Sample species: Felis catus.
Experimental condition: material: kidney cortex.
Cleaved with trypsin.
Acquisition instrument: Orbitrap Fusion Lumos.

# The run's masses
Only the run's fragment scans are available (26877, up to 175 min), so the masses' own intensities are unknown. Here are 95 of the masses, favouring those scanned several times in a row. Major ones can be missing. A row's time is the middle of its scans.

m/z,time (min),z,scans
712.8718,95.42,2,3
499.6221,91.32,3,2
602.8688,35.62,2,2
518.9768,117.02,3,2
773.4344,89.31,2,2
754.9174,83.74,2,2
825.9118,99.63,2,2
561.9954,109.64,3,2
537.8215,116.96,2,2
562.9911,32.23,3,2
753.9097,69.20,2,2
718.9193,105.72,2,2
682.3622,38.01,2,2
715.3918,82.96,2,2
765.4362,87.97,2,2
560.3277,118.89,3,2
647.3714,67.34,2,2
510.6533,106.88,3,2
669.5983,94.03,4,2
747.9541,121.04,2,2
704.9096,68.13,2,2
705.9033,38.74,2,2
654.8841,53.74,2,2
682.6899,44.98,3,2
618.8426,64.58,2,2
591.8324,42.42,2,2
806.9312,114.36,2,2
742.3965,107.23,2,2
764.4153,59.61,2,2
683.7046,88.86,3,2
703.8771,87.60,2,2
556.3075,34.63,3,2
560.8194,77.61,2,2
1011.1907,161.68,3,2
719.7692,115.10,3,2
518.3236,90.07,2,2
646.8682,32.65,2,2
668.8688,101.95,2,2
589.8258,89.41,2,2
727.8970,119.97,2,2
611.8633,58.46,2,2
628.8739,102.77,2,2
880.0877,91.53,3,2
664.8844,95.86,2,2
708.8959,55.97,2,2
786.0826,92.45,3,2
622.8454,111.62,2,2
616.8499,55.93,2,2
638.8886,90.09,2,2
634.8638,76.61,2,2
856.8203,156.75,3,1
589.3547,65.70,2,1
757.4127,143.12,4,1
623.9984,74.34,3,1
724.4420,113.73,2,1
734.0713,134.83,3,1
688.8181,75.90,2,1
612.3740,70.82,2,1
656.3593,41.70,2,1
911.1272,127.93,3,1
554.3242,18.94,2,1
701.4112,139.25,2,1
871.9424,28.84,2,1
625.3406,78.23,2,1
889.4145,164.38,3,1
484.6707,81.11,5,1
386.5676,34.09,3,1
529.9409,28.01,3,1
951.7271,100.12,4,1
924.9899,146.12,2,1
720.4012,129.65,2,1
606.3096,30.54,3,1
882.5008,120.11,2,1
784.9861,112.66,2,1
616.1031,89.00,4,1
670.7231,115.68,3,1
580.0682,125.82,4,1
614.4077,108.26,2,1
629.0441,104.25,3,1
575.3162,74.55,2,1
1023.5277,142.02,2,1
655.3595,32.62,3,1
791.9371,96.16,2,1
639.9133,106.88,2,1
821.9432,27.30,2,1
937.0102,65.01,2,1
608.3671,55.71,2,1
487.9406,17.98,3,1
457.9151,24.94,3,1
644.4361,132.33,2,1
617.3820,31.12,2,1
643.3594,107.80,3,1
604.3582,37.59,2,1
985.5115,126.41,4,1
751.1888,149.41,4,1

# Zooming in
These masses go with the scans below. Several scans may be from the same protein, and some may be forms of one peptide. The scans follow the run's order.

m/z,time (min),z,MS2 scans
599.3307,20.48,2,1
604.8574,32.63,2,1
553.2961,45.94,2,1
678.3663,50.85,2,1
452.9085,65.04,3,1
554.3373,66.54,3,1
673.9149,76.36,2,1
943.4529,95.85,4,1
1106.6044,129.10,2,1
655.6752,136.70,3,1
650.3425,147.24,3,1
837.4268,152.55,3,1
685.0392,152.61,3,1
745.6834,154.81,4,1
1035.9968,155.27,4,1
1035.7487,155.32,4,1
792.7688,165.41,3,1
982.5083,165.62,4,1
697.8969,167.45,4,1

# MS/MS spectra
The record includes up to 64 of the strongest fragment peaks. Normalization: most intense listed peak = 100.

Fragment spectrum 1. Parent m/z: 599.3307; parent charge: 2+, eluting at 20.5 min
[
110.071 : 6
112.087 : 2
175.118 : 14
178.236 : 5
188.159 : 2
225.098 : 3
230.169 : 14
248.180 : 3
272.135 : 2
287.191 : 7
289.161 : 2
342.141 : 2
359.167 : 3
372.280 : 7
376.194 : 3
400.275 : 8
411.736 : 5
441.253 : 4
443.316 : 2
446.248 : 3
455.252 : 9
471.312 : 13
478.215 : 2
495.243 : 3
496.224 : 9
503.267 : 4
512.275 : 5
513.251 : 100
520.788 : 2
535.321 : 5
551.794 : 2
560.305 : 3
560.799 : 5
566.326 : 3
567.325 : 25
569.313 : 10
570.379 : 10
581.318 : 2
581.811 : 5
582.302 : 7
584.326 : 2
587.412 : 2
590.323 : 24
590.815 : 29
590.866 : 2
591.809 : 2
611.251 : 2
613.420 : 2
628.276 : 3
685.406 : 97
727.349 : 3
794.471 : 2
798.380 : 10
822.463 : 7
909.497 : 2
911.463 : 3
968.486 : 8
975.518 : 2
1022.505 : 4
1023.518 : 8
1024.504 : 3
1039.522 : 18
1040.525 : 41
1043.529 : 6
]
Candidates: {"[TMT6plex]-GLAVDHSNR": "99%"}
Ion assignments:
[
110.071 : 6 "imm H"
112.087 : 2 "imm R-NH3"
175.118 : 14 "y(1)"
178.236 : 5 "?"
188.159 : 2 "?"
225.098 : 3 "int. HS"
230.169 : 14 "whole tag"
248.180 : 3 "?"
272.135 : 2 "y(2)-NH3"
287.191 : 7 "b(1)"
289.161 : 2 "y(2)"
342.141 : 2 "?"
359.167 : 3 "y(3)-NH3"
372.280 : 7 "a(2)"
376.194 : 3 "y(3)"
400.275 : 8 "b(2)"
411.736 : 5 "b(6)^2"
441.253 : 4 "?"
443.316 : 2 "a(3)"
446.248 : 3 "b(7)-H2O^2"
455.252 : 9 "b(7)^2"
471.312 : 13 "b(3)"
478.215 : 2 "?"
495.243 : 3 "y(4)-H2O"
496.224 : 9 "y(4)-NH3"
503.267 : 4 "b(8)-H2O^2"
512.275 : 5 "b(8)^2"
513.251 : 100 "y(4)"
520.788 : 2 "?"
535.321 : 5 "?"
551.794 : 2 "?"
560.305 : 3 "?"
560.799 : 5 "?"
566.326 : 3 "?"
567.325 : 25 "?"
569.313 : 10 "?"
570.379 : 10 "b(4)"
581.318 : 2 "?"
581.811 : 5 "?"
582.302 : 7 "?"
584.326 : 2 "?"
587.412 : 2 "?"
590.323 : 24 "prec-H2O^2"
590.815 : 29 "prec-NH3^2"
590.866 : 2 "?"
591.809 : 2 "?"
611.251 : 2 "y(5)-NH3"
613.420 : 2 "?"
628.276 : 3 "y(5)"
685.406 : 97 "b(5)"
727.349 : 3 "y(6)"
794.471 : 2 "a(6)"
798.380 : 10 "y(7)"
822.463 : 7 "b(6)"
909.497 : 2 "b(7)"
911.463 : 3 "y(8)"
968.486 : 8 "?"
975.518 : 2 "?"
1022.505 : 4 "?"
1023.518 : 8 "?"
1024.504 : 3 "?"
1039.522 : 18 "?"
1040.525 : 41 "?"
1043.529 : 6 "?"
]

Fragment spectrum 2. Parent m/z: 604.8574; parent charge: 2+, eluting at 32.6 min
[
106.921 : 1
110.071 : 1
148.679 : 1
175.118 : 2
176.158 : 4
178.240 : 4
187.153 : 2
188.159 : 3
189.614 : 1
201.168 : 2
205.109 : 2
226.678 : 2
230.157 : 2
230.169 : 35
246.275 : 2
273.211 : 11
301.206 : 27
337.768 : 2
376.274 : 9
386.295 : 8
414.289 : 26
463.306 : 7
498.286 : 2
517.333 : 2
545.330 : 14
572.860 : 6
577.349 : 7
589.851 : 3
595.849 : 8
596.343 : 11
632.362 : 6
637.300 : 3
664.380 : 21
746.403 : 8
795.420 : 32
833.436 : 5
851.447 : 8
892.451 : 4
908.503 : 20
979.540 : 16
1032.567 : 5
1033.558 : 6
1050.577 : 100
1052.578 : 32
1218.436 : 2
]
Candidates: {"[TMT6plex]-AIMSNSK[TMT6plex]": "99%"}
Ion assignments:
[
106.921 : 1 "?"
110.071 : 1 "?"
148.679 : 1 "?"
175.118 : 2 "?"
176.158 : 4 "?"
178.240 : 4 "?"
187.153 : 2 "?"
188.159 : 3 "?"
189.614 : 1 "?"
201.168 : 2 "?"
205.109 : 2 "?"
226.678 : 2 "?"
230.157 : 2 "?"
230.169 : 35 "whole tag"
246.275 : 2 "?"
273.211 : 11 "a(1)"
301.206 : 27 "b(1)"
337.768 : 2 "?"
376.274 : 9 "y(1)"
386.295 : 8 "a(2)"
414.289 : 26 "b(2)"
463.306 : 7 "y(2)"
498.286 : 2 "?"
517.333 : 2 "a(3)"
545.330 : 14 "b(3)"
572.860 : 6 "?"
577.349 : 7 "y(3)"
589.851 : 3 "?"
595.849 : 8 "prec-H2O^2"
596.343 : 11 "prec-NH3^2"
632.362 : 6 "b(4)"
637.300 : 3 "?"
664.380 : 21 "y(4)"
746.403 : 8 "b(5)"
795.420 : 32 "y(5)"
833.436 : 5 "b(6)"
851.447 : 8 "?"
892.451 : 4 "?"
908.503 : 20 "y(6)"
979.540 : 16 "?"
1032.567 : 5 "?"
1033.558 : 6 "?"
1050.577 : 100 "?"
1052.578 : 32 "?"
1218.436 : 2 "?"
]

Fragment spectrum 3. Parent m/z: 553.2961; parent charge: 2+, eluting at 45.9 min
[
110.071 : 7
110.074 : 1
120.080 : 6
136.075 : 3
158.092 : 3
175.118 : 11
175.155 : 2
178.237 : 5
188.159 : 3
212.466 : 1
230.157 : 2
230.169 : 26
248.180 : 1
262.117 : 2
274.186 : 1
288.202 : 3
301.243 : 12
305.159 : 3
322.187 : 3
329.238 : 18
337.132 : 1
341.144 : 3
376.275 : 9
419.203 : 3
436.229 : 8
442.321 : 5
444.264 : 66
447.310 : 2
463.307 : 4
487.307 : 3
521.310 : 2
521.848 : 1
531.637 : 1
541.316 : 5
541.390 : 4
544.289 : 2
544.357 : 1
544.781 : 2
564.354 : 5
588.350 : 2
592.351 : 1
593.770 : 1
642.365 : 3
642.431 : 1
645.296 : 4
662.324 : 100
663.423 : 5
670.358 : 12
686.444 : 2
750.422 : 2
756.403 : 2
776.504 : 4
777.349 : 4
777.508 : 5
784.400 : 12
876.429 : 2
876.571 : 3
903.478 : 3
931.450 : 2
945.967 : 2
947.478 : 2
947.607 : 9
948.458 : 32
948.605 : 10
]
Candidates: {"[TMT6plex]-VDPENFR": "99%"}
Ion assignments:
[
110.071 : 7 "?"
110.074 : 1 "?"
120.080 : 6 "imm F"
136.075 : 3 "?"
158.092 : 3 "y(1)-NH3"
175.118 : 11 "y(1)"
175.155 : 2 "?"
178.237 : 5 "?"
188.159 : 3 "?"
212.466 : 1 "?"
230.157 : 2 "?"
230.169 : 26 "whole tag"
248.180 : 1 "?"
262.117 : 2 "int. NF"
274.186 : 1 "?"
288.202 : 3 "?"
301.243 : 12 "a(1)"
305.159 : 3 "y(2)-NH3"
322.187 : 3 "y(2)"
329.238 : 18 "b(1)"
337.132 : 1 "?"
341.144 : 3 "int. PEN"
376.275 : 9 "?"
419.203 : 3 "y(3)-NH3"
436.229 : 8 "y(3)"
442.321 : 5 "?"
444.264 : 66 "b(2)"
447.310 : 2 "?"
463.307 : 4 "?"
487.307 : 3 "?"
521.310 : 2 "?"
521.848 : 1 "?"
531.637 : 1 "?"
541.316 : 5 "b(3)"
541.390 : 4 "?"
544.289 : 2 "prec-H2O^2"
544.357 : 1 "?"
544.781 : 2 "prec-NH3^2"
564.354 : 5 "?"
588.350 : 2 "?"
592.351 : 1 "?"
593.770 : 1 "?"
642.365 : 3 "a(4)"
642.431 : 1 "?"
645.296 : 4 "y(5)-NH3"
662.324 : 100 "y(5)"
663.423 : 5 "?"
670.358 : 12 "b(4)"
686.444 : 2 "?"
750.422 : 2 "?"
756.403 : 2 "a(5)"
776.504 : 4 "?"
777.349 : 4 "y(6)"
777.508 : 5 "?"
784.400 : 12 "b(5)"
876.429 : 2 "?"
876.571 : 3 "?"
903.478 : 3 "?"
931.450 : 2 "?"
945.967 : 2 "?"
947.478 : 2 "?"
947.607 : 9 "?"
948.458 : 32 "?"
948.605 : 10 "?"
]

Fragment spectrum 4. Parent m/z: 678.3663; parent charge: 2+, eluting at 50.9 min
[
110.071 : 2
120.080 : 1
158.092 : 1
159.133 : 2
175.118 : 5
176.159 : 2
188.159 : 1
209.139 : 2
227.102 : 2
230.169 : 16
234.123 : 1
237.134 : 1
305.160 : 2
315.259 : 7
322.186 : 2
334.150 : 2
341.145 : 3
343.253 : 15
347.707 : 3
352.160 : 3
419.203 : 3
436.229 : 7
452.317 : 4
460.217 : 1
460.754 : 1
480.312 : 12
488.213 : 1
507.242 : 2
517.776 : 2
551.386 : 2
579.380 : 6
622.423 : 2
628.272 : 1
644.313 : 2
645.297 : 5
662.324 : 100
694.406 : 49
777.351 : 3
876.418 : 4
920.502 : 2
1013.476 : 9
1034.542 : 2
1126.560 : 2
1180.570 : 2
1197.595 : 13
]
Compared with scan 3, the neutral mass is about 250.14 Da heavier. The peaks in common include scan 3's y(1), y(2), y(3), y(5) and y(6). Moved by the same mass: scan 3's b(1) to 579.380 (b(3) here), b(2) to 694.406 (b(4) here), b(4) to 920.502 (b(6) here), b(5) to 1034.542 (b(7) here).
Candidates: {"[TMT6plex]-LHVDPENFR": "99%"}
Ion assignments:
[
110.071 : 2 "imm H"
120.080 : 1 "imm F"
158.092 : 1 "y(1)-NH3"
159.133 : 2 "?"
175.118 : 5 "y(1)"
176.159 : 2 "?"
188.159 : 1 "?"
209.139 : 2 "int. HV-CO"
227.102 : 2 "int. PE"
230.169 : 16 "whole tag"
234.123 : 1 "?"
237.134 : 1 "int. HV"
305.160 : 2 "y(2)-NH3"
315.259 : 7 "a(1)"
322.186 : 2 "y(2)"
334.150 : 2 "?"
341.145 : 3 "int. PEN"
343.253 : 15 "b(1)"
347.707 : 3 "b(4)^2"
352.160 : 3 "int. HVD"
419.203 : 3 "y(3)-NH3"
436.229 : 7 "y(3)"
452.317 : 4 "a(2)"
460.217 : 1 "?"
460.754 : 1 "b(6)^2"
480.312 : 12 "b(2)"
488.213 : 1 "int. PENF"
507.242 : 2 "y(8)^2"
517.776 : 2 "b(7)^2"
551.386 : 2 "a(3)"
579.380 : 6 "b(3)"
622.423 : 2 "?"
628.272 : 1 "?"
644.313 : 2 "y(5)-H2O"
645.297 : 5 "y(5)-NH3"
662.324 : 100 "y(5)"
694.406 : 49 "b(4)"
777.351 : 3 "y(6)"
876.418 : 4 "y(7)"
920.502 : 2 "b(6)"
1013.476 : 9 "y(8)"
1034.542 : 2 "b(7)"
1126.560 : 2 "?"
1180.570 : 2 "?"
1197.595 : 13 "?"
]

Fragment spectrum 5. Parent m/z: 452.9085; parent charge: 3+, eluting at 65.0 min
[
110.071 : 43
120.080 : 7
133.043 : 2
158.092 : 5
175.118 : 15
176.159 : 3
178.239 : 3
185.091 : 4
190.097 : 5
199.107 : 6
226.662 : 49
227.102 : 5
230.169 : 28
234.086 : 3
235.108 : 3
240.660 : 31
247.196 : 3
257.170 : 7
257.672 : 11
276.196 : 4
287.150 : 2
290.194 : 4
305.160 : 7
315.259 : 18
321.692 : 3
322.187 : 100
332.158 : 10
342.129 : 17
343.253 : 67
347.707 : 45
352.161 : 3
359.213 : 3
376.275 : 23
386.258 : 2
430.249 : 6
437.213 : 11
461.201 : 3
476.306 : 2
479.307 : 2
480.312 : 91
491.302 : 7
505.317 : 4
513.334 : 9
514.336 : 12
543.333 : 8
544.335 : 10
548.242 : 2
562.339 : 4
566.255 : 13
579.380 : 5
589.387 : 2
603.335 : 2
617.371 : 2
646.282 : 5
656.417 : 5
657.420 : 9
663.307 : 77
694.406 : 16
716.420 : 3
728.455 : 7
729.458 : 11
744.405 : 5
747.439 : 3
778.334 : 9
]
Compared with scan 4, the neutral mass is about 0.99 Da heavier. The peaks in common include that scan's b(1), b(2), b(3), b(4), b(4)^2, y(1) and y(2). Shifted by that mass: that scan's y(3) to 437.213, y(5) to 663.307, y(6) to 778.334.
Candidates: {"[TMT6plex]-LHVDPEN[Deamidated]FR": "90%"}
Ion assignments:
[
110.071 : 43 "imm H"
120.080 : 7 "imm F"
133.043 : 2 "?"
158.092 : 5 "y(1)-NH3"
175.118 : 15 "y(1)"
176.159 : 3 "?"
178.239 : 3 "?"
185.091 : 4 "?"
190.097 : 5 "?"
199.107 : 6 "int. PE-CO"
226.662 : 49 "?"
227.102 : 5 "int. PE"
230.169 : 28 "whole tag"
234.086 : 3 "?"
235.108 : 3 "?"
240.660 : 31 "b(2)^2"
247.196 : 3 "?"
257.170 : 7 "?"
257.672 : 11 "?"
276.196 : 4 "?"
287.150 : 2 "?"
290.194 : 4 "b(3)^2"
305.160 : 7 "y(2)-NH3"
315.259 : 18 "a(1)"
321.692 : 3 "?"
322.187 : 100 "y(2)"
332.158 : 10 "y(5)^2"
342.129 : 17 "int. DPE"
343.253 : 67 "b(1)"
347.707 : 45 "b(4)^2"
352.161 : 3 "int. HVD"
359.213 : 3 "?"
376.275 : 23 "?"
386.258 : 2 "?"
430.249 : 6 "?"
437.213 : 11 "y(3)"
461.201 : 3 "?"
476.306 : 2 "?"
479.307 : 2 "?"
480.312 : 91 "b(2)"
491.302 : 7 "?"
505.317 : 4 "?"
513.334 : 9 "?"
514.336 : 12 "?"
543.333 : 8 "?"
544.335 : 10 "?"
548.242 : 2 "y(4)-H2O"
562.339 : 4 "?"
566.255 : 13 "y(4)"
579.380 : 5 "b(3)"
589.387 : 2 "?"
603.335 : 2 "?"
617.371 : 2 "?"
646.282 : 5 "y(5)-NH3"
656.417 : 5 "?"
657.420 : 9 "?"
663.307 : 77 "y(5)"
694.406 : 16 "b(4)"
716.420 : 3 "?"
728.455 : 7 "?"
729.458 : 11 "?"
744.405 : 5 "?"
747.439 : 3 "?"
778.334 : 9 "y(6)"
]

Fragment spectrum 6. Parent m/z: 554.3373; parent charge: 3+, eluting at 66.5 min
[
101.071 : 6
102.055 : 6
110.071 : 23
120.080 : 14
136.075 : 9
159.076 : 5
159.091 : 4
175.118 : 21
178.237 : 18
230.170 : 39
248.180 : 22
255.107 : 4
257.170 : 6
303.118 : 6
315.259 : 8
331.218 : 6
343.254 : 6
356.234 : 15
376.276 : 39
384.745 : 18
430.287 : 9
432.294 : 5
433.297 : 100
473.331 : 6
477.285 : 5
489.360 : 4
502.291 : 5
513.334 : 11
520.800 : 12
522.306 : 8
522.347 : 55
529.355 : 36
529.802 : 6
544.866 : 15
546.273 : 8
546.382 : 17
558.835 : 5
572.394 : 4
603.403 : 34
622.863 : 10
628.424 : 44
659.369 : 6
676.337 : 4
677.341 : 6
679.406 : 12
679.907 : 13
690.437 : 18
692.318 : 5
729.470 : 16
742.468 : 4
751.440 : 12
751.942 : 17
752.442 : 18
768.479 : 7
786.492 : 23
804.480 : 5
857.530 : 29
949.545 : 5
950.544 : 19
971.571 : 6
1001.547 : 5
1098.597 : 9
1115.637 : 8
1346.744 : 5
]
Candidates: {"[TMT6plex]-TVVVTGANSGIGK[TMT6plex]": "99%"}
Ion assignments:
[
101.071 : 6 "?"
102.055 : 6 "?"
110.071 : 23 "?"
120.080 : 14 "?"
136.075 : 9 "?"
159.076 : 5 "int. TG"
159.091 : 4 "?"
175.118 : 21 "?"
178.237 : 18 "?"
230.170 : 39 "whole tag"
248.180 : 22 "?"
255.107 : 4 "?"
257.170 : 6 "?"
303.118 : 6 "?"
315.259 : 8 "?"
331.218 : 6 "b(1)"
343.254 : 6 "?"
356.234 : 15 "?"
376.276 : 39 "y(1)"
384.745 : 18 "?"
430.287 : 9 "b(2)"
432.294 : 5 "?"
433.297 : 100 "y(2)"
473.331 : 6 "?"
477.285 : 5 "?"
489.360 : 4 "?"
502.291 : 5 "?"
513.334 : 11 "?"
520.800 : 12 "?"
522.306 : 8 "?"
522.347 : 55 "?"
529.355 : 36 "b(3)"
529.802 : 6 "?"
544.866 : 15 "?"
546.273 : 8 "?"
546.382 : 17 "y(3)"
558.835 : 5 "?"
572.394 : 4 "?"
603.403 : 34 "y(4)"
622.863 : 10 "?"
628.424 : 44 "b(4)"
659.369 : 6 "?"
676.337 : 4 "?"
677.341 : 6 "?"
679.406 : 12 "?"
679.907 : 13 "?"
690.437 : 18 "y(5)"
692.318 : 5 "?"
729.470 : 16 "b(5)"
742.468 : 4 "?"
751.440 : 12 "?"
751.942 : 17 "?"
752.442 : 18 "?"
768.479 : 7 "b(6)-H2O"
786.492 : 23 "b(6)"
804.480 : 5 "y(6)"
857.530 : 29 "b(7)"
949.545 : 5 "?"
950.544 : 19 "?"
971.571 : 6 "b(8)"
1001.547 : 5 "?"
1098.597 : 9 "b(10)-NH3"
1115.637 : 8 "b(10)"
1346.744 : 5 "?"
]

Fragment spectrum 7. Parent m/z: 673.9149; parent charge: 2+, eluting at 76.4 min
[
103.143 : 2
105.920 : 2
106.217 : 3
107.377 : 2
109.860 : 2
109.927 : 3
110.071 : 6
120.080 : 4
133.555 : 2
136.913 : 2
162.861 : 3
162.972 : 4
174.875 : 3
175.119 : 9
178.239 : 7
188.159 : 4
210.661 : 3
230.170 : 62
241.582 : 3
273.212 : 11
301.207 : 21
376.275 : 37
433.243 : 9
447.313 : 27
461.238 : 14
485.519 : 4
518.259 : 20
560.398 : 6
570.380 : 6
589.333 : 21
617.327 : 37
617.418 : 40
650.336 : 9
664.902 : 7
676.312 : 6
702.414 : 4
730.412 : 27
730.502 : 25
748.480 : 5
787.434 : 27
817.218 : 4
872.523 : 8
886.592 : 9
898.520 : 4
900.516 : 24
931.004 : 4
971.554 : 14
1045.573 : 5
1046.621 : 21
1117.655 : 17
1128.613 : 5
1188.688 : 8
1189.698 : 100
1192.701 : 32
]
Candidates: {"[TMT6plex]-AC[Carbamidomethyl]GVIGIAK[TMT6plex]": "99%"}
Ion assignments:
[
103.143 : 2 "?"
105.920 : 2 "?"
106.217 : 3 "?"
107.377 : 2 "?"
109.860 : 2 "?"
109.927 : 3 "?"
110.071 : 6 "?"
120.080 : 4 "?"
133.555 : 2 "?"
136.913 : 2 "?"
162.861 : 3 "?"
162.972 : 4 "?"
174.875 : 3 "?"
175.119 : 9 "?"
178.239 : 7 "?"
188.159 : 4 "?"
210.661 : 3 "?"
230.170 : 62 "whole tag"
241.582 : 3 "?"
273.212 : 11 "a(1)"
301.207 : 21 "b(1)"
376.275 : 37 "y(1)"
433.243 : 9 "a(2)"
447.313 : 27 "y(2)"
461.238 : 14 "b(2)"
485.519 : 4 "?"
518.259 : 20 "b(3)"
560.398 : 6 "y(3)"
570.380 : 6 "?"
589.333 : 21 "a(4)"
617.327 : 37 "b(4)"
617.418 : 40 "y(4)"
650.336 : 9 "?"
664.902 : 7 "?"
676.312 : 6 "?"
702.414 : 4 "a(5)"
730.412 : 27 "b(5)"
730.502 : 25 "y(5)"
748.480 : 5 "?"
787.434 : 27 "b(6)"
817.218 : 4 "?"
872.523 : 8 "a(7)"
886.592 : 9 "y(7)"
898.520 : 4 "?"
900.516 : 24 "b(7)"
931.004 : 4 "?"
971.554 : 14 "b(8)"
1045.573 : 5 "?"
1046.621 : 21 "y(8)"
1117.655 : 17 "?"
1128.613 : 5 "?"
1188.688 : 8 "?"
1189.698 : 100 "?"
1192.701 : 32 "?"
]

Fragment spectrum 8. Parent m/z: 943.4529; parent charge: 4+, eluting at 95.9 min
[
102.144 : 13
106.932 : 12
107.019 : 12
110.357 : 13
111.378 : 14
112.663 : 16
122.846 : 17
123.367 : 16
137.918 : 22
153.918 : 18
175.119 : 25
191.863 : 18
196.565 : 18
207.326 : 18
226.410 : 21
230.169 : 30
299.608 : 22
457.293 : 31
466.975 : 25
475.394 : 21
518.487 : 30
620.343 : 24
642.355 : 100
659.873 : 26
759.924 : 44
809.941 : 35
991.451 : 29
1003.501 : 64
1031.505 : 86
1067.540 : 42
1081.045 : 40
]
Candidates: {"[TMT6plex]-AGVYPEK[TMT6plex]DQAENEDGVQENTFSM[Oxidation]DPQLER": "90%"}
Ion assignments:
[
102.144 : 13 "?"
106.932 : 12 "?"
107.019 : 12 "?"
110.357 : 13 "?"
111.378 : 14 "?"
112.663 : 16 "?"
122.846 : 17 "?"
123.367 : 16 "?"
137.918 : 22 "?"
153.918 : 18 "?"
175.119 : 25 "y(1)"
191.863 : 18 "?"
196.565 : 18 "?"
207.326 : 18 "?"
226.410 : 21 "?"
230.169 : 30 "whole tag"
299.608 : 22 "?"
457.293 : 31 "b(3)"
466.975 : 25 "?"
475.394 : 21 "?"
518.487 : 30 "?"
620.343 : 24 "?"
642.355 : 100 "y(5)"
659.873 : 26 "b(8)^2"
759.924 : 44 "?"
809.941 : 35 "?"
991.451 : 29 "y(8)"
1003.501 : 64 "?"
1031.505 : 86 "b(15)^2"
1067.540 : 42 "?"
1081.045 : 40 "b(16)^2"
]

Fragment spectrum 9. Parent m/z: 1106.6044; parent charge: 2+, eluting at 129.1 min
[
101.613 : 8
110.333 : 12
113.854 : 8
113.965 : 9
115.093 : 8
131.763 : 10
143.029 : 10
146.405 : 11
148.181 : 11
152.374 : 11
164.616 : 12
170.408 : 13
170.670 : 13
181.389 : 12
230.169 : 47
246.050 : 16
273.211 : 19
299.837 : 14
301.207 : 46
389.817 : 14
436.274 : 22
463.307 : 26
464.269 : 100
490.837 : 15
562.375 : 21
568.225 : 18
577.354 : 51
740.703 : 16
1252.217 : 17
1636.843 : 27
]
Candidates: {"[TMT6plex]-AYIPNFESGTNNLVSK[TMT6plex]": "90%"}
Ion assignments:
[
101.613 : 8 "?"
110.333 : 12 "?"
113.854 : 8 "?"
113.965 : 9 "?"
115.093 : 8 "?"
131.763 : 10 "?"
143.029 : 10 "?"
146.405 : 11 "?"
148.181 : 11 "?"
152.374 : 11 "?"
164.616 : 12 "?"
170.408 : 13 "?"
170.670 : 13 "?"
181.389 : 12 "?"
230.169 : 47 "whole tag"
246.050 : 16 "?"
273.211 : 19 "a(1)"
299.837 : 14 "?"
301.207 : 46 "b(1)"
389.817 : 14 "?"
436.274 : 22 "a(2)"
463.307 : 26 "y(2)"
464.269 : 100 "b(2)"
490.837 : 15 "?"
562.375 : 21 "y(3)"
568.225 : 18 "?"
577.354 : 51 "b(3)"
740.703 : 16 "?"
1252.217 : 17 "?"
1636.843 : 27 "?"
]

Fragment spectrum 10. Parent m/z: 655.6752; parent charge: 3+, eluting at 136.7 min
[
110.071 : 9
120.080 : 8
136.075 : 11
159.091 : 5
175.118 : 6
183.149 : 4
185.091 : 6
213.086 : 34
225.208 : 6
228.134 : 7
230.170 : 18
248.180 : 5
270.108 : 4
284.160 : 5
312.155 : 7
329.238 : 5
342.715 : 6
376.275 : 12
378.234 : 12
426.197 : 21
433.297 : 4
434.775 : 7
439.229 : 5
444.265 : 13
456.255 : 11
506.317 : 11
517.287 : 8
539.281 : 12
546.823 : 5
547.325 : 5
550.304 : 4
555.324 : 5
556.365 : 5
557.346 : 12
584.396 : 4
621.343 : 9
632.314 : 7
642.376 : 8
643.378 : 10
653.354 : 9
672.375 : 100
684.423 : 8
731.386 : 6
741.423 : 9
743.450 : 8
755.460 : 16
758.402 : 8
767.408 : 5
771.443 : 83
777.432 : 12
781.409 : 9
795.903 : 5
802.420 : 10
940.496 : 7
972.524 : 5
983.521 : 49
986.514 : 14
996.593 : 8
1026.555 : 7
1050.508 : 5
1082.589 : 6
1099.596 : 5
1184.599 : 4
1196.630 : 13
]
Candidates: {"[TMT6plex]-YIM[Oxidation]QPDGLAVDWVGR": "90%"}
Ion assignments:
[
110.071 : 9 "?"
120.080 : 8 "?"
136.075 : 11 "imm Y"
159.091 : 5 "imm W"
175.118 : 6 "y(1)"
183.149 : 4 "?"
185.091 : 6 "?"
213.086 : 34 "?"
225.208 : 6 "?"
228.134 : 7 "?"
230.170 : 18 "whole tag"
248.180 : 5 "?"
270.108 : 4 "?"
284.160 : 5 "?"
312.155 : 7 "?"
329.238 : 5 "?"
342.715 : 6 "?"
376.275 : 12 "?"
378.234 : 12 "?"
426.197 : 21 "?"
433.297 : 4 "?"
434.775 : 7 "?"
439.229 : 5 "?"
444.265 : 13 "?"
456.255 : 11 "?"
506.317 : 11 "b(2)"
517.287 : 8 "y(4)"
539.281 : 12 "?"
546.823 : 5 "?"
547.325 : 5 "?"
550.304 : 4 "?"
555.324 : 5 "?"
556.365 : 5 "?"
557.346 : 12 "?"
584.396 : 4 "?"
621.343 : 9 "?"
632.314 : 7 "y(5)"
642.376 : 8 "?"
643.378 : 10 "?"
653.354 : 9 "b(3)"
672.375 : 100 "?"
684.423 : 8 "?"
731.386 : 6 "y(6)"
741.423 : 9 "?"
743.450 : 8 "?"
755.460 : 16 "?"
758.402 : 8 "?"
767.408 : 5 "?"
771.443 : 83 "?"
777.432 : 12 "?"
781.409 : 9 "b(4)"
795.903 : 5 "?"
802.420 : 10 "y(7)"
940.496 : 7 "?"
972.524 : 5 "y(9)"
983.521 : 49 "?"
986.514 : 14 "b(7)-CH4SO"
996.593 : 8 "?"
1026.555 : 7 "?"
1050.508 : 5 "b(7)"
1082.589 : 6 "?"
1099.596 : 5 "b(8)-CH4SO"
1184.599 : 4 "y(11)"
1196.630 : 13 "?"
]

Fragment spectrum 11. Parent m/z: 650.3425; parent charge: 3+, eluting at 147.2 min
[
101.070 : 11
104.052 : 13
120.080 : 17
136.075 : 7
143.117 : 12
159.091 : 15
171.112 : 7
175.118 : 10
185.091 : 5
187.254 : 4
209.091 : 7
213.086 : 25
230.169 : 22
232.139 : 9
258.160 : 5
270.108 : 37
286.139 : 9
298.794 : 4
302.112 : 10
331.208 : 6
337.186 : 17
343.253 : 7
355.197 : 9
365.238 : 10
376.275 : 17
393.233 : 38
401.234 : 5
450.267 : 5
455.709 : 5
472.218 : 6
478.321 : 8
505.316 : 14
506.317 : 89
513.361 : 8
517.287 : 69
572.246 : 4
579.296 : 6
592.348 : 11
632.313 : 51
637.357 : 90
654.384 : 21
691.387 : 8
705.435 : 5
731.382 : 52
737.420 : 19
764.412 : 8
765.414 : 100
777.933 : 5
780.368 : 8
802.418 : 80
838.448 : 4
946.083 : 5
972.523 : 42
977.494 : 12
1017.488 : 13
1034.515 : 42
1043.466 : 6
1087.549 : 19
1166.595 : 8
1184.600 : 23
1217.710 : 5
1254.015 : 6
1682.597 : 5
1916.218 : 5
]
Compared with scan 10, the neutral mass is about 16.00 Da lighter. The peaks in common include that scan's b(2), y(1), y(4), y(5), y(6), y(7), y(9) and y(11). Moved by the same mass: that scan's b(3) to 637.357, b(4) to 765.414, b(7) to 1034.515.
Candidates: {"[TMT6plex]-YIMQPDGLAVDWVGR": "99%"}
Ion assignments:
[
101.070 : 11 "imm Q"
104.052 : 13 "imm M"
120.080 : 17 "?"
136.075 : 7 "imm Y"
143.117 : 12 "int. GL-CO"
159.091 : 15 "imm W"
171.112 : 7 "int. GL"
175.118 : 10 "y(1)"
185.091 : 5 "int. PD-CO"
187.254 : 4 "?"
209.091 : 7 "?"
213.086 : 25 "int. PD"
230.169 : 22 "whole tag"
232.139 : 9 "y(2)"
258.160 : 5 "?"
270.108 : 37 "int. PDG"
286.139 : 9 "int. DGL"
298.794 : 4 "?"
302.112 : 10 "int. DW"
331.208 : 6 "y(3)"
337.186 : 17 "?"
343.253 : 7 "?"
355.197 : 9 "?"
365.238 : 10 "a(1)"
376.275 : 17 "?"
393.233 : 38 "b(1)"
401.234 : 5 "?"
450.267 : 5 "?"
455.709 : 5 "?"
472.218 : 6 "int. AVDW"
478.321 : 8 "a(2)"
505.316 : 14 "?"
506.317 : 89 "b(2)"
513.361 : 8 "?"
517.287 : 69 "y(4)"
572.246 : 4 "?"
579.296 : 6 "?"
592.348 : 11 "?"
632.313 : 51 "y(5)"
637.357 : 90 "b(3)"
654.384 : 21 "?"
691.387 : 8 "?"
705.435 : 5 "?"
731.382 : 52 "y(6)"
737.420 : 19 "a(4)"
764.412 : 8 "?"
765.414 : 100 "b(4)"
777.933 : 5 "?"
780.368 : 8 "?"
802.418 : 80 "y(7)"
838.448 : 4 "?"
946.083 : 5 "?"
972.523 : 42 "y(9)"
977.494 : 12 "b(6)"
1017.488 : 13 "b(7)-NH3"
1034.515 : 42 "b(7)"
1043.466 : 6 "?"
1087.549 : 19 "y(10)"
1166.595 : 8 "y(11)-H2O"
1184.600 : 23 "y(11)"
1217.710 : 5 "?"
1254.015 : 6 "?"
1682.597 : 5 "?"
1916.218 : 5 "?"
]

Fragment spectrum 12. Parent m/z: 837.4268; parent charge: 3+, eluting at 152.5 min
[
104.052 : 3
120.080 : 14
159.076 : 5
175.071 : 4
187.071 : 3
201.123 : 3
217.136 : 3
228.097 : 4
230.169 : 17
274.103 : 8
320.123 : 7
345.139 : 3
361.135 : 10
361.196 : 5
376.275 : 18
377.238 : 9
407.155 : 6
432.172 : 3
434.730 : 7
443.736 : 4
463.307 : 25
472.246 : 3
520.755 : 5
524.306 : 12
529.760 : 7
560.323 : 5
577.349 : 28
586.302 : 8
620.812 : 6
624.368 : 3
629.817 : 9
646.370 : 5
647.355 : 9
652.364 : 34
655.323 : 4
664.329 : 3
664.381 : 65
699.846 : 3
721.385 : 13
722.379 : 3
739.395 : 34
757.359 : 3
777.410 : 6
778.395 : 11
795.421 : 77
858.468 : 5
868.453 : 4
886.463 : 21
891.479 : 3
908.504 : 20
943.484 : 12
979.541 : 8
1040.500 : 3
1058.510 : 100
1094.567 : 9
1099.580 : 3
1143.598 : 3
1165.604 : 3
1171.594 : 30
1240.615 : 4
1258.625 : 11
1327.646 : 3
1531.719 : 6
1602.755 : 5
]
Relative to scan 2, the neutral mass is about 1301.56 Da heavier. The peaks in common include that scan's y(1), y(2), y(3), y(4), y(5) and y(6). Moved by the same mass: that scan's b(1) to 1602.755 (b(13) here).
Candidates: {"[TMT6plex]-FFQSFGDLSSADAIMSNSK[TMT6plex]": "99%"}
Ion assignments:
[
104.052 : 3 "imm M"
120.080 : 14 "imm F"
159.076 : 5 "int. SA"
175.071 : 4 "int. SS"
187.071 : 3 "int. AD"
201.123 : 3 "int. LS"
217.136 : 3 "?"
228.097 : 4 "?"
230.169 : 17 "whole tag"
274.103 : 8 "int. SAD"
320.123 : 7 "int. FGD"
345.139 : 3 "int. SADA"
361.135 : 10 "int. SSAD"
361.196 : 5 "?"
376.275 : 18 "y(1)"
377.238 : 9 "b(1)"
407.155 : 6 "int. SFGD"
432.172 : 3 "?"
434.730 : 7 "?"
443.736 : 4 "?"
463.307 : 25 "y(2)"
472.246 : 3 "?"
520.755 : 5 "?"
524.306 : 12 "b(2)"
529.760 : 7 "?"
560.323 : 5 "y(3)-NH3"
577.349 : 28 "y(3)"
586.302 : 8 "?"
620.812 : 6 "?"
624.368 : 3 "a(3)"
629.817 : 9 "?"
646.370 : 5 "y(4)-H2O"
647.355 : 9 "y(4)-NH3"
652.364 : 34 "b(3)"
655.323 : 4 "?"
664.329 : 3 "?"
664.381 : 65 "y(4)"
699.846 : 3 "?"
721.385 : 13 "b(4)-H2O"
722.379 : 3 "b(4)-H2O isotope"
739.395 : 34 "b(4)"
757.359 : 3 "?"
777.410 : 6 "y(5)-H2O"
778.395 : 11 "y(5)-NH3"
795.421 : 77 "y(5)"
858.468 : 5 "a(5)"
868.453 : 4 "b(5)-H2O"
886.463 : 21 "b(5)"
891.479 : 3 "y(6)-NH3"
908.504 : 20 "y(6)"
943.484 : 12 "b(6)"
979.541 : 8 "y(7)"
1040.500 : 3 "b(7)-H2O"
1058.510 : 100 "b(7)"
1094.567 : 9 "y(8)"
1099.580 : 3 "?"
1143.598 : 3 "a(8)"
1165.604 : 3 "y(9)"
1171.594 : 30 "b(8)"
1240.615 : 4 "b(9)-H2O"
1258.625 : 11 "b(9)"
1327.646 : 3 "b(10)-H2O"
1531.719 : 6 "b(12)"
1602.755 : 5 "b(13)"
]

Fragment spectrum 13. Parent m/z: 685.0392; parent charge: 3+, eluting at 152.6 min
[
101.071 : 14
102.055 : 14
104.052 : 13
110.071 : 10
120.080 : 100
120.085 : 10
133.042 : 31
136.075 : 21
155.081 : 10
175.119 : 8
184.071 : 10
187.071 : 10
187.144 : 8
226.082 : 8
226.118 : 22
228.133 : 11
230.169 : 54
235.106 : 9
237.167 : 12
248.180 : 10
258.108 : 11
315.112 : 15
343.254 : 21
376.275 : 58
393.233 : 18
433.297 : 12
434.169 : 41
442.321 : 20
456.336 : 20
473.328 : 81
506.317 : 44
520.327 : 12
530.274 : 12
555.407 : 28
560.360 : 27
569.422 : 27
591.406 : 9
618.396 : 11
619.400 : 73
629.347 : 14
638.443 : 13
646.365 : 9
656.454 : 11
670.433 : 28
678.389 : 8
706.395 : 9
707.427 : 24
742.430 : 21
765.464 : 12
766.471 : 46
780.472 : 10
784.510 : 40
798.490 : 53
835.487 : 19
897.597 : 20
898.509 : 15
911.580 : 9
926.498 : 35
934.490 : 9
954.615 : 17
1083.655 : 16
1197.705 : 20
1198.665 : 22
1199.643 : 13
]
Candidates: {"[TMT6plex]-LLLSQLGENPVPQPGC[Carbamidomethyl]T with an M+1 precursor": "99%"}
Ion assignments:
[
101.071 : 14 "imm Q"
102.055 : 14 "y(1)-H2O"
104.052 : 13 "?"
110.071 : 10 "?"
120.080 : 100 "?"
120.085 : 10 "?"
133.042 : 31 "imm C(cam)"
136.075 : 21 "?"
155.081 : 10 "?"
175.119 : 8 "?"
184.071 : 10 "?"
187.071 : 10 "?"
187.144 : 8 "?"
226.082 : 8 "?"
226.118 : 22 "?"
228.133 : 11 "?"
230.169 : 54 "whole tag"
235.106 : 9 "?"
237.167 : 12 "?"
248.180 : 10 "?"
258.108 : 11 "?"
315.112 : 15 "?"
343.254 : 21 "b(1)"
376.275 : 58 "?"
393.233 : 18 "?"
433.297 : 12 "?"
434.169 : 41 "y(4)"
442.321 : 20 "?"
456.336 : 20 "b(2)"
473.328 : 81 "?"
506.317 : 44 "?"
520.327 : 12 "?"
530.274 : 12 "?"
555.407 : 28 "?"
560.360 : 27 "?"
569.422 : 27 "b(3)"
591.406 : 9 "?"
618.396 : 11 "?"
619.400 : 73 "?"
629.347 : 14 "?"
638.443 : 13 "b(4)-H2O"
646.365 : 9 "?"
656.454 : 11 "b(4)"
670.433 : 28 "?"
678.389 : 8 "?"
706.395 : 9 "?"
707.427 : 24 "?"
742.430 : 21 "?"
765.464 : 12 "?"
766.471 : 46 "?"
780.472 : 10 "?"
784.510 : 40 "b(5)"
798.490 : 53 "?"
835.487 : 19 "?"
897.597 : 20 "b(6)"
898.509 : 15 "?"
911.580 : 9 "?"
926.498 : 35 "?"
934.490 : 9 "?"
954.615 : 17 "b(7)"
1083.655 : 16 "b(8)"
1197.705 : 20 "b(9)"
1198.665 : 22 "?"
1199.643 : 13 "?"
]

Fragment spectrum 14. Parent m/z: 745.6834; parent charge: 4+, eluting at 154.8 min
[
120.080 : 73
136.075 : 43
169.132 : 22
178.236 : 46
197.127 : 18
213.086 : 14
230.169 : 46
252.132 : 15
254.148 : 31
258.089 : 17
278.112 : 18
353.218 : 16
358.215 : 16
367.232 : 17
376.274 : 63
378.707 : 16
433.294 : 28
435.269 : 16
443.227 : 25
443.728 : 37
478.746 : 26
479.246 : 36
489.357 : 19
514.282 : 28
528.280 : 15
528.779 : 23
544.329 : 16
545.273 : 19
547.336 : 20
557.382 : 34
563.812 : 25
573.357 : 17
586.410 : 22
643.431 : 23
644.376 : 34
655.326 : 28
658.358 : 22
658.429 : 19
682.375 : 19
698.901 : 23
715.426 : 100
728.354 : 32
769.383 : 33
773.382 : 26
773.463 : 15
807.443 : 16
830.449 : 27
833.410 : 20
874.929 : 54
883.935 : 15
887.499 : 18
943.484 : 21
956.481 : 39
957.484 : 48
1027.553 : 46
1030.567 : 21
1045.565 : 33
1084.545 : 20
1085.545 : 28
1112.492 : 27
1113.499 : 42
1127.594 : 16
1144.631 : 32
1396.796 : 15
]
Candidates: {"[TMT6plex]-TLITNDGTVLGVGIPVGITVDPANGK[TMT6plex]": "90%"}
Ion assignments:
[
120.080 : 73 "?"
136.075 : 43 "?"
169.132 : 22 "?"
178.236 : 46 "?"
197.127 : 18 "?"
213.086 : 14 "?"
230.169 : 46 "whole tag"
252.132 : 15 "?"
254.148 : 31 "int. PVG"
258.089 : 17 "?"
278.112 : 18 "?"
353.218 : 16 "?"
358.215 : 16 "y(5)^2"
367.232 : 17 "int. VGIP"
376.274 : 63 "y(1)"
378.707 : 16 "?"
433.294 : 28 "y(2)"
435.269 : 16 "?"
443.227 : 25 "?"
443.728 : 37 "?"
478.746 : 26 "?"
479.246 : 36 "?"
489.357 : 19 "?"
514.282 : 28 "?"
528.280 : 15 "?"
528.779 : 23 "?"
544.329 : 16 "?"
545.273 : 19 "?"
547.336 : 20 "y(3)"
557.382 : 34 "b(3)"
563.812 : 25 "y(9)-NH3^2"
573.357 : 17 "?"
586.410 : 22 "?"
643.431 : 23 "?"
644.376 : 34 "?"
655.326 : 28 "?"
658.358 : 22 "?"
658.429 : 19 "b(4)"
682.375 : 19 "?"
698.901 : 23 "y(12)^2"
715.426 : 100 "y(5)"
728.354 : 32 "?"
769.383 : 33 "?"
773.382 : 26 "?"
773.463 : 15 "?"
807.443 : 16 "?"
830.449 : 27 "y(6)"
833.410 : 20 "?"
874.929 : 54 "?"
883.935 : 15 "?"
887.499 : 18 "b(6)"
943.484 : 21 "?"
956.481 : 39 "?"
957.484 : 48 "?"
1027.553 : 46 "b(8)-H2O"
1030.567 : 21 "y(8)"
1045.565 : 33 "b(8)"
1084.545 : 20 "?"
1085.545 : 28 "?"
1112.492 : 27 "?"
1113.499 : 42 "?"
1127.594 : 16 "?"
1144.631 : 32 "b(9)"
1396.796 : 15 "y(12)"
]

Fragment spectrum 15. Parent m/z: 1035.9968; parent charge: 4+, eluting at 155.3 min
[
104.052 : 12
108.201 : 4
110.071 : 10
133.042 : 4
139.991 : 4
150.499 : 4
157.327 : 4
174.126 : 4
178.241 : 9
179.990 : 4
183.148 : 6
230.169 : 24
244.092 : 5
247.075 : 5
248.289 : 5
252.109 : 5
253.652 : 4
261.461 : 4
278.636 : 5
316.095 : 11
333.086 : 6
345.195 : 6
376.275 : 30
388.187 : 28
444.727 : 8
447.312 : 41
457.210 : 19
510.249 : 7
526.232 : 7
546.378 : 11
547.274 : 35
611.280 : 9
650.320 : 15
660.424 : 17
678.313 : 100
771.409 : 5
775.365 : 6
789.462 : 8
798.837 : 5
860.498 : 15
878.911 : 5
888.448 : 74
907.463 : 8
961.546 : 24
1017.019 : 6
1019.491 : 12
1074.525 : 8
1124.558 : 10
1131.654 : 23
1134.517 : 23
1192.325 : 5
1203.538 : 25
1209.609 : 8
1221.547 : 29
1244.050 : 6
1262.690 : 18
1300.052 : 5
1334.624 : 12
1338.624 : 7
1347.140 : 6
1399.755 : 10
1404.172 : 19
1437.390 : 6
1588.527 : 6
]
Candidates: {"[TMT6plex]-MGEMPLMDSILC[Carbamidomethyl]DGLTDAFHNYHMGITAENVAK[TMT6plex] with an M+1 precursor": "35%", "[TMT6plex]-MGEMPLMDSILC[Carbamidomethyl]DGLTDAFHN[Deamidated]YHMGITAENVAK[TMT6plex]": "30%"}
Ion assignments (best match):
[
104.052 : 12 "imm M"
108.201 : 4 "?"
110.071 : 10 "imm H"
133.042 : 4 "imm C(cam)"
139.991 : 4 "?"
150.499 : 4 "?"
157.327 : 4 "?"
174.126 : 4 "?"
178.241 : 9 "?"
179.990 : 4 "?"
183.148 : 6 "?"
230.169 : 24 "whole tag"
244.092 : 5 "int. EN"
247.075 : 5 "int. MD"
248.289 : 5 "?"
252.109 : 5 "int. HN"
253.652 : 4 "?"
261.461 : 4 "?"
278.636 : 5 "?"
316.095 : 11 "?"
333.086 : 6 "int. C[Carbamidomethyl]DG"
345.195 : 6 "?"
376.275 : 30 "y(1)"
388.187 : 28 "?"
444.727 : 8 "?"
447.312 : 41 "y(2)"
457.210 : 19 "int. PLMD"
510.249 : 7 "?"
526.232 : 7 "?"
546.378 : 11 "y(3)"
547.274 : 35 "b(3)"
611.280 : 9 "?"
650.320 : 15 "a(4)"
660.424 : 17 "y(4)"
678.313 : 100 "b(4)"
771.409 : 5 "?"
775.365 : 6 "b(5)"
789.462 : 8 "y(5)"
798.837 : 5 "?"
860.498 : 15 "y(6)"
878.911 : 5 "?"
888.448 : 74 "b(6)"
907.463 : 8 "y(14)^2"
961.546 : 24 "y(7)"
1017.019 : 6 "?"
1019.491 : 12 "b(7)"
1074.525 : 8 "?"
1124.558 : 10 "y(18)^2"
1131.654 : 23 "y(9)"
1134.517 : 23 "b(8)"
1192.325 : 5 "?"
1203.538 : 25 "b(9)-H2O"
1209.609 : 8 "y(20)^2"
1221.547 : 29 "b(9)"
1244.050 : 6 "?"
1262.690 : 18 "y(10)"
1300.052 : 5 "?"
1334.624 : 12 "b(10)"
1338.624 : 7 "y(22)-NH3^2"
1347.140 : 6 "y(22)^2"
1399.755 : 10 "y(11)"
1404.172 : 19 "?"
1437.390 : 6 "?"
1588.527 : 6 "?"
]

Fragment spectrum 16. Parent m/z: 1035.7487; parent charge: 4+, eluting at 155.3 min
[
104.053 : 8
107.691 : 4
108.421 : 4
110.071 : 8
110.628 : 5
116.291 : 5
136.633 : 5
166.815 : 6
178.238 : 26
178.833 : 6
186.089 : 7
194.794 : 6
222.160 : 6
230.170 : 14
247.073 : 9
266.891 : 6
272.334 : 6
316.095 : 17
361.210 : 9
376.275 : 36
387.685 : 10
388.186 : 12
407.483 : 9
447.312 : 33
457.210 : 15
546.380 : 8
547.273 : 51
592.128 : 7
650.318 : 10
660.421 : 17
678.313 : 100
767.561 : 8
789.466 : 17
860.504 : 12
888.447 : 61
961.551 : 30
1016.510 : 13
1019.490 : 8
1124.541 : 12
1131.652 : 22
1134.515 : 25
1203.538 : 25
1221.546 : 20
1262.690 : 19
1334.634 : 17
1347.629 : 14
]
Candidates: {"[TMT6plex]-MGEMPLMDSILC[Carbamidomethyl]DGLTDAFHNYHMGITAENVAK[TMT6plex]": "99%"}
Ion assignments:
[
104.053 : 8 "imm M"
107.691 : 4 "?"
108.421 : 4 "?"
110.071 : 8 "imm H"
110.628 : 5 "?"
116.291 : 5 "?"
136.633 : 5 "?"
166.815 : 6 "?"
178.238 : 26 "?"
178.833 : 6 "?"
186.089 : 7 "?"
194.794 : 6 "?"
222.160 : 6 "?"
230.170 : 14 "whole tag"
247.073 : 9 "int. MD"
266.891 : 6 "?"
272.334 : 6 "?"
316.095 : 17 "?"
361.210 : 9 "b(1)"
376.275 : 36 "y(1)"
387.685 : 10 "?"
388.186 : 12 "?"
407.483 : 9 "?"
447.312 : 33 "y(2)"
457.210 : 15 "int. PLMD"
546.380 : 8 "y(3)"
547.273 : 51 "b(3)"
592.128 : 7 "?"
650.318 : 10 "a(4)"
660.421 : 17 "y(4)"
678.313 : 100 "b(4)"
767.561 : 8 "?"
789.466 : 17 "y(5)"
860.504 : 12 "y(6)"
888.447 : 61 "b(6)"
961.551 : 30 "y(7)"
1016.510 : 13 "y(16)^2"
1019.490 : 8 "b(7)"
1124.541 : 12 "y(18)^2"
1131.652 : 22 "y(9)"
1134.515 : 25 "b(8)"
1203.538 : 25 "b(9)-H2O"
1221.546 : 20 "b(9)"
1262.690 : 19 "y(10)"
1334.634 : 17 "b(10)"
1347.629 : 14 "?"
]

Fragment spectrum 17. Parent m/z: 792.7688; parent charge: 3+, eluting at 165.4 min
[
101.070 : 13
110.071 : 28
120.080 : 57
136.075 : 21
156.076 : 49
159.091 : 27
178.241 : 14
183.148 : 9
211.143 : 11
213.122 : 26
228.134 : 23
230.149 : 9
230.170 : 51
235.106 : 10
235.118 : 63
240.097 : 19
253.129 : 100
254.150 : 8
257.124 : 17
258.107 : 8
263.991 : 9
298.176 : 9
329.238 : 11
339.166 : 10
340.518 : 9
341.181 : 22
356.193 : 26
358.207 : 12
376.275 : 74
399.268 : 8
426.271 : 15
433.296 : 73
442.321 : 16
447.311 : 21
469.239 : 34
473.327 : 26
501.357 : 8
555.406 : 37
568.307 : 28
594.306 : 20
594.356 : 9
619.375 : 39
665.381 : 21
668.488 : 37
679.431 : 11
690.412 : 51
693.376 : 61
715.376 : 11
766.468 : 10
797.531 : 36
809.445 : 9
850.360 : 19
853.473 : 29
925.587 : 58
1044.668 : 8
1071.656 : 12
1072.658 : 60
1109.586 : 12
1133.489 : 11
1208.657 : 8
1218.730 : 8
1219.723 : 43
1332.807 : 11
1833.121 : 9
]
Candidates: {"[Acetyl]-AVQQVFPLSGVVQQYAWGK[TMT6plex]": "99%"}
Ion assignments:
[
101.070 : 13 "imm Q"
110.071 : 28 "?"
120.080 : 57 "imm F"
136.075 : 21 "imm Y"
156.076 : 49 "?"
159.091 : 27 "imm W"
178.241 : 14 "?"
183.148 : 9 "?"
211.143 : 11 "?"
213.122 : 26 "b(2)"
228.134 : 23 "?"
230.149 : 9 "?"
230.170 : 51 "whole tag"
235.106 : 10 "?"
235.118 : 63 "?"
240.097 : 19 "?"
253.129 : 100 "?"
254.150 : 8 "?"
257.124 : 17 "?"
258.107 : 8 "?"
263.991 : 9 "?"
298.176 : 9 "int. PLS"
329.238 : 11 "?"
339.166 : 10 "?"
340.518 : 9 "?"
341.181 : 22 "b(3)"
356.193 : 26 "int. VQQ"
358.207 : 12 "int. FPL"
376.275 : 74 "y(1)"
399.268 : 8 "?"
426.271 : 15 "?"
433.296 : 73 "y(2)"
442.321 : 16 "?"
447.311 : 21 "?"
469.239 : 34 "b(4)"
473.327 : 26 "?"
501.357 : 8 "?"
555.406 : 37 "?"
568.307 : 28 "b(5)"
594.306 : 20 "?"
594.356 : 9 "?"
619.375 : 39 "y(3)"
665.381 : 21 "?"
668.488 : 37 "?"
679.431 : 11 "?"
690.412 : 51 "y(4)"
693.376 : 61 "?"
715.376 : 11 "b(6)"
766.468 : 10 "?"
797.531 : 36 "?"
809.445 : 9 "?"
850.360 : 19 "?"
853.473 : 29 "y(5)"
925.587 : 58 "?"
1044.668 : 8 "?"
1071.656 : 12 "?"
1072.658 : 60 "?"
1109.586 : 12 "y(7)"
1133.489 : 11 "?"
1208.657 : 8 "y(8)"
1218.730 : 8 "?"
1219.723 : 43 "?"
1332.807 : 11 "?"
1833.121 : 9 "?"
]

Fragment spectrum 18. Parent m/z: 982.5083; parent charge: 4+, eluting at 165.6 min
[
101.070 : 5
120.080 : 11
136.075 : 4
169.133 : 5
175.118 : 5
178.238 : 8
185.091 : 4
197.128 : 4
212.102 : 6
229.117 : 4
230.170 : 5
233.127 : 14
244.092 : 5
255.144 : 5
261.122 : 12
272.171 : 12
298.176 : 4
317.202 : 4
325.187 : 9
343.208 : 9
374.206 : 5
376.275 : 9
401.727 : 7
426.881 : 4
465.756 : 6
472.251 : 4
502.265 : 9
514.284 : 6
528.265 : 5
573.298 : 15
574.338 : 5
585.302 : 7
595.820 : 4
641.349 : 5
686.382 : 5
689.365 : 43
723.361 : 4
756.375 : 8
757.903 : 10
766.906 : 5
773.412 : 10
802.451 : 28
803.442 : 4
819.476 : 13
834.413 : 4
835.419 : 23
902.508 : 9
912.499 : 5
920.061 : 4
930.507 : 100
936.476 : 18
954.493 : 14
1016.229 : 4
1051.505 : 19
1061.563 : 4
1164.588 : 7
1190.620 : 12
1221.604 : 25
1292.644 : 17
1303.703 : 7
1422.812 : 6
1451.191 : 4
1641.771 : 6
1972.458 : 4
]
Candidates: {"[TMT6plex]-SVASDLQPYLQTLPVTTEIDSFAGIDYSLTEAPR": "99%"}
Ion assignments:
[
101.070 : 5 "imm Q"
120.080 : 11 "imm F"
136.075 : 4 "imm Y"
169.133 : 5 "int. PV-CO"
175.118 : 5 "y(1)"
178.238 : 8 "?"
185.091 : 4 "?"
197.128 : 4 "int. PV"
212.102 : 6 "?"
229.117 : 4 "int. DL"
230.170 : 5 "whole tag"
233.127 : 14 "int. PY-CO"
244.092 : 5 "?"
255.144 : 5 "y(2)-NH3"
261.122 : 12 "int. PY"
272.171 : 12 "y(2)"
298.176 : 4 "int. PVT"
317.202 : 4 "b(1)"
325.187 : 9 "?"
343.208 : 9 "y(3)"
374.206 : 5 "int. PYL"
376.275 : 9 "?"
401.727 : 7 "?"
426.881 : 4 "?"
465.756 : 6 "?"
472.251 : 4 "y(4)"
502.265 : 9 "int. LQPY"
514.284 : 6 "?"
528.265 : 5 "int. PVTTE"
573.298 : 15 "y(5)"
574.338 : 5 "b(4)"
585.302 : 7 "?"
595.820 : 4 "?"
641.349 : 5 "int. PVTTEI"
686.382 : 5 "y(6)"
689.365 : 43 "b(5)"
723.361 : 4 "?"
756.375 : 8 "?"
757.903 : 10 "?"
766.906 : 5 "?"
773.412 : 10 "y(7)"
802.451 : 28 "b(6)"
803.442 : 4 "b(6) isotope"
819.476 : 13 "?"
834.413 : 4 "?"
835.419 : 23 "?"
902.508 : 9 "a(7)"
912.499 : 5 "b(7)-H2O"
920.061 : 4 "?"
930.507 : 100 "b(7)"
936.476 : 18 "y(8)"
954.493 : 14 "?"
1016.229 : 4 "?"
1051.505 : 19 "y(9)"
1061.563 : 4 "?"
1164.588 : 7 "y(10)"
1190.620 : 12 "b(9)"
1221.604 : 25 "y(11)"
1292.644 : 17 "y(12)"
1303.703 : 7 "b(10)"
1422.812 : 6 "?"
1451.191 : 4 "?"
1641.771 : 6 "y(15)"
1972.458 : 4 "?"
]

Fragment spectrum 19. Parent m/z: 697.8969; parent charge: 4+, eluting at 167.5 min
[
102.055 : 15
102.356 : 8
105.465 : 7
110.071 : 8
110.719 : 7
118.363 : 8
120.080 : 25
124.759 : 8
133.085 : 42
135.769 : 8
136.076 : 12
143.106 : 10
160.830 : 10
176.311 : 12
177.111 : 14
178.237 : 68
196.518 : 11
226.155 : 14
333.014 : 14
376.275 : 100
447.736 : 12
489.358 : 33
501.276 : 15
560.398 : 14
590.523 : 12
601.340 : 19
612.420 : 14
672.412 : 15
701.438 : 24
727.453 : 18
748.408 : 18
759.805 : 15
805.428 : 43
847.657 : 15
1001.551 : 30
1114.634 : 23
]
Candidates: {"[TMT6plex]-EEIFGPVLVVLETDTLDEAIK[TMT6plex]": "90%"}
Ion assignments:
[
102.055 : 15 "imm E"
102.356 : 8 "?"
105.465 : 7 "?"
110.071 : 8 "?"
110.719 : 7 "?"
118.363 : 8 "?"
120.080 : 25 "imm F"
124.759 : 8 "?"
133.085 : 42 "?"
135.769 : 8 "?"
136.076 : 12 "?"
143.106 : 10 "?"
160.830 : 10 "?"
176.311 : 12 "?"
177.111 : 14 "?"
178.237 : 68 "?"
196.518 : 11 "?"
226.155 : 14 "?"
333.014 : 14 "?"
376.275 : 100 "y(1)"
447.736 : 12 "?"
489.358 : 33 "y(2)"
501.276 : 15 "?"
560.398 : 14 "y(3)"
590.523 : 12 "?"
601.340 : 19 "b(3)"
612.420 : 14 "?"
672.412 : 15 "y(4)-NH3"
701.438 : 24 "?"
727.453 : 18 "?"
748.408 : 18 "b(4)"
759.805 : 15 "?"
805.428 : 43 "b(5)"
847.657 : 15 "?"
1001.551 : 30 "b(7)"
1114.634 : 23 "b(8)"
]

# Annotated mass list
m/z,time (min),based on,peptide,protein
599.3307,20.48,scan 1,[TMT6plex]-GLAVDHSNR,LRP2
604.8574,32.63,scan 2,[TMT6plex]-AIMSNSK[TMT6plex],a variant or close relative of HBB
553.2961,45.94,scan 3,[TMT6plex]-VDPENFR,HBB (or a close relative)
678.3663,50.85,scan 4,[TMT6plex]-LHVDPENFR,HBB (or a close relative)
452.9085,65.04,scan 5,[TMT6plex]-LHVDPEN[Deamidated]FR,HBB (or a close relative)
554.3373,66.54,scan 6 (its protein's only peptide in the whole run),[TMT6plex]-TVVVTGANSGIGK[TMT6plex],Retinol dehydrogenase 12 (A0ABI7YF18) (rests on one peptide)
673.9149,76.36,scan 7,[TMT6plex]-AC[Carbamidomethyl]GVIGIAK[TMT6plex],Superoxide dismutase [Cu-Zn] (A0ABI7XFM9)
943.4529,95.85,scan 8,[TMT6plex]-AGVYPEK[TMT6plex]DQAENEDGVQENTFSM[Oxidation]DPQLER,DNM2
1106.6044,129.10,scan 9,[TMT6plex]-AYIPNFESGTNNLVSK[TMT6plex],LRP2
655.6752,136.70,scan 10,[TMT6plex]-YIM[Oxidation]QPDGLAVDWVGR,LRP2
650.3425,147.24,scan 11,[TMT6plex]-YIMQPDGLAVDWVGR,LRP2
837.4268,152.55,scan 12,[TMT6plex]-FFQSFGDLSSADAIMSNSK[TMT6plex],a variant or close relative of HBB
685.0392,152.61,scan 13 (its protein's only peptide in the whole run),[TMT6plex]-LLLSQLGENPVPQPGC[Carbamidomethyl]T with an M+1 precursor,ARHGEF1 (rests on one peptide)
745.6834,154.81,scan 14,[TMT6plex]-TLITNDGTVLGVGIPVGITVDPANGK[TMT6plex],LRP2
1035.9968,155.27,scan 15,[TMT6plex]-MGEMPLMDSILC[Carbamidomethyl]DGLTDAFHNYHMGITAENVAK[TMT6plex] with an M+1 precursor (only a guess),"HMGCLL1, if the peptide is right"
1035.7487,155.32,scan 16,[TMT6plex]-MGEMPLMDSILC[Carbamidomethyl]DGLTDAFHNYHMGITAENVAK[TMT6plex],HMGCLL1
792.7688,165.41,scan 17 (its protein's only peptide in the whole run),[Acetyl]-AVQQVFPLSGVVQQYAWGK[TMT6plex],MPI (rests on one peptide)
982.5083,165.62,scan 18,[TMT6plex]-SVASDLQPYLQTLPVTTEIDSFAGIDYSLTEAPR,LBP
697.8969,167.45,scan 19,[TMT6plex]-EEIFGPVLVVLETDTLDEAIK[TMT6plex],ALDH6A1

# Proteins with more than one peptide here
- Scans 1, 9, 10, 11 and 14: 4 peptides of EGF-like domain-containing protein (LRP2, A0ABI8A380). These scans cover residues 1862-1887, 2239-2247, 4116-4131 and 4138-4152 of its 4651 residues.
- Scans 2, 3, 4, 5 and 12: 4 peptides of Hemoglobin subunit beta-A/B (HBB, P07412) or of its close relatives.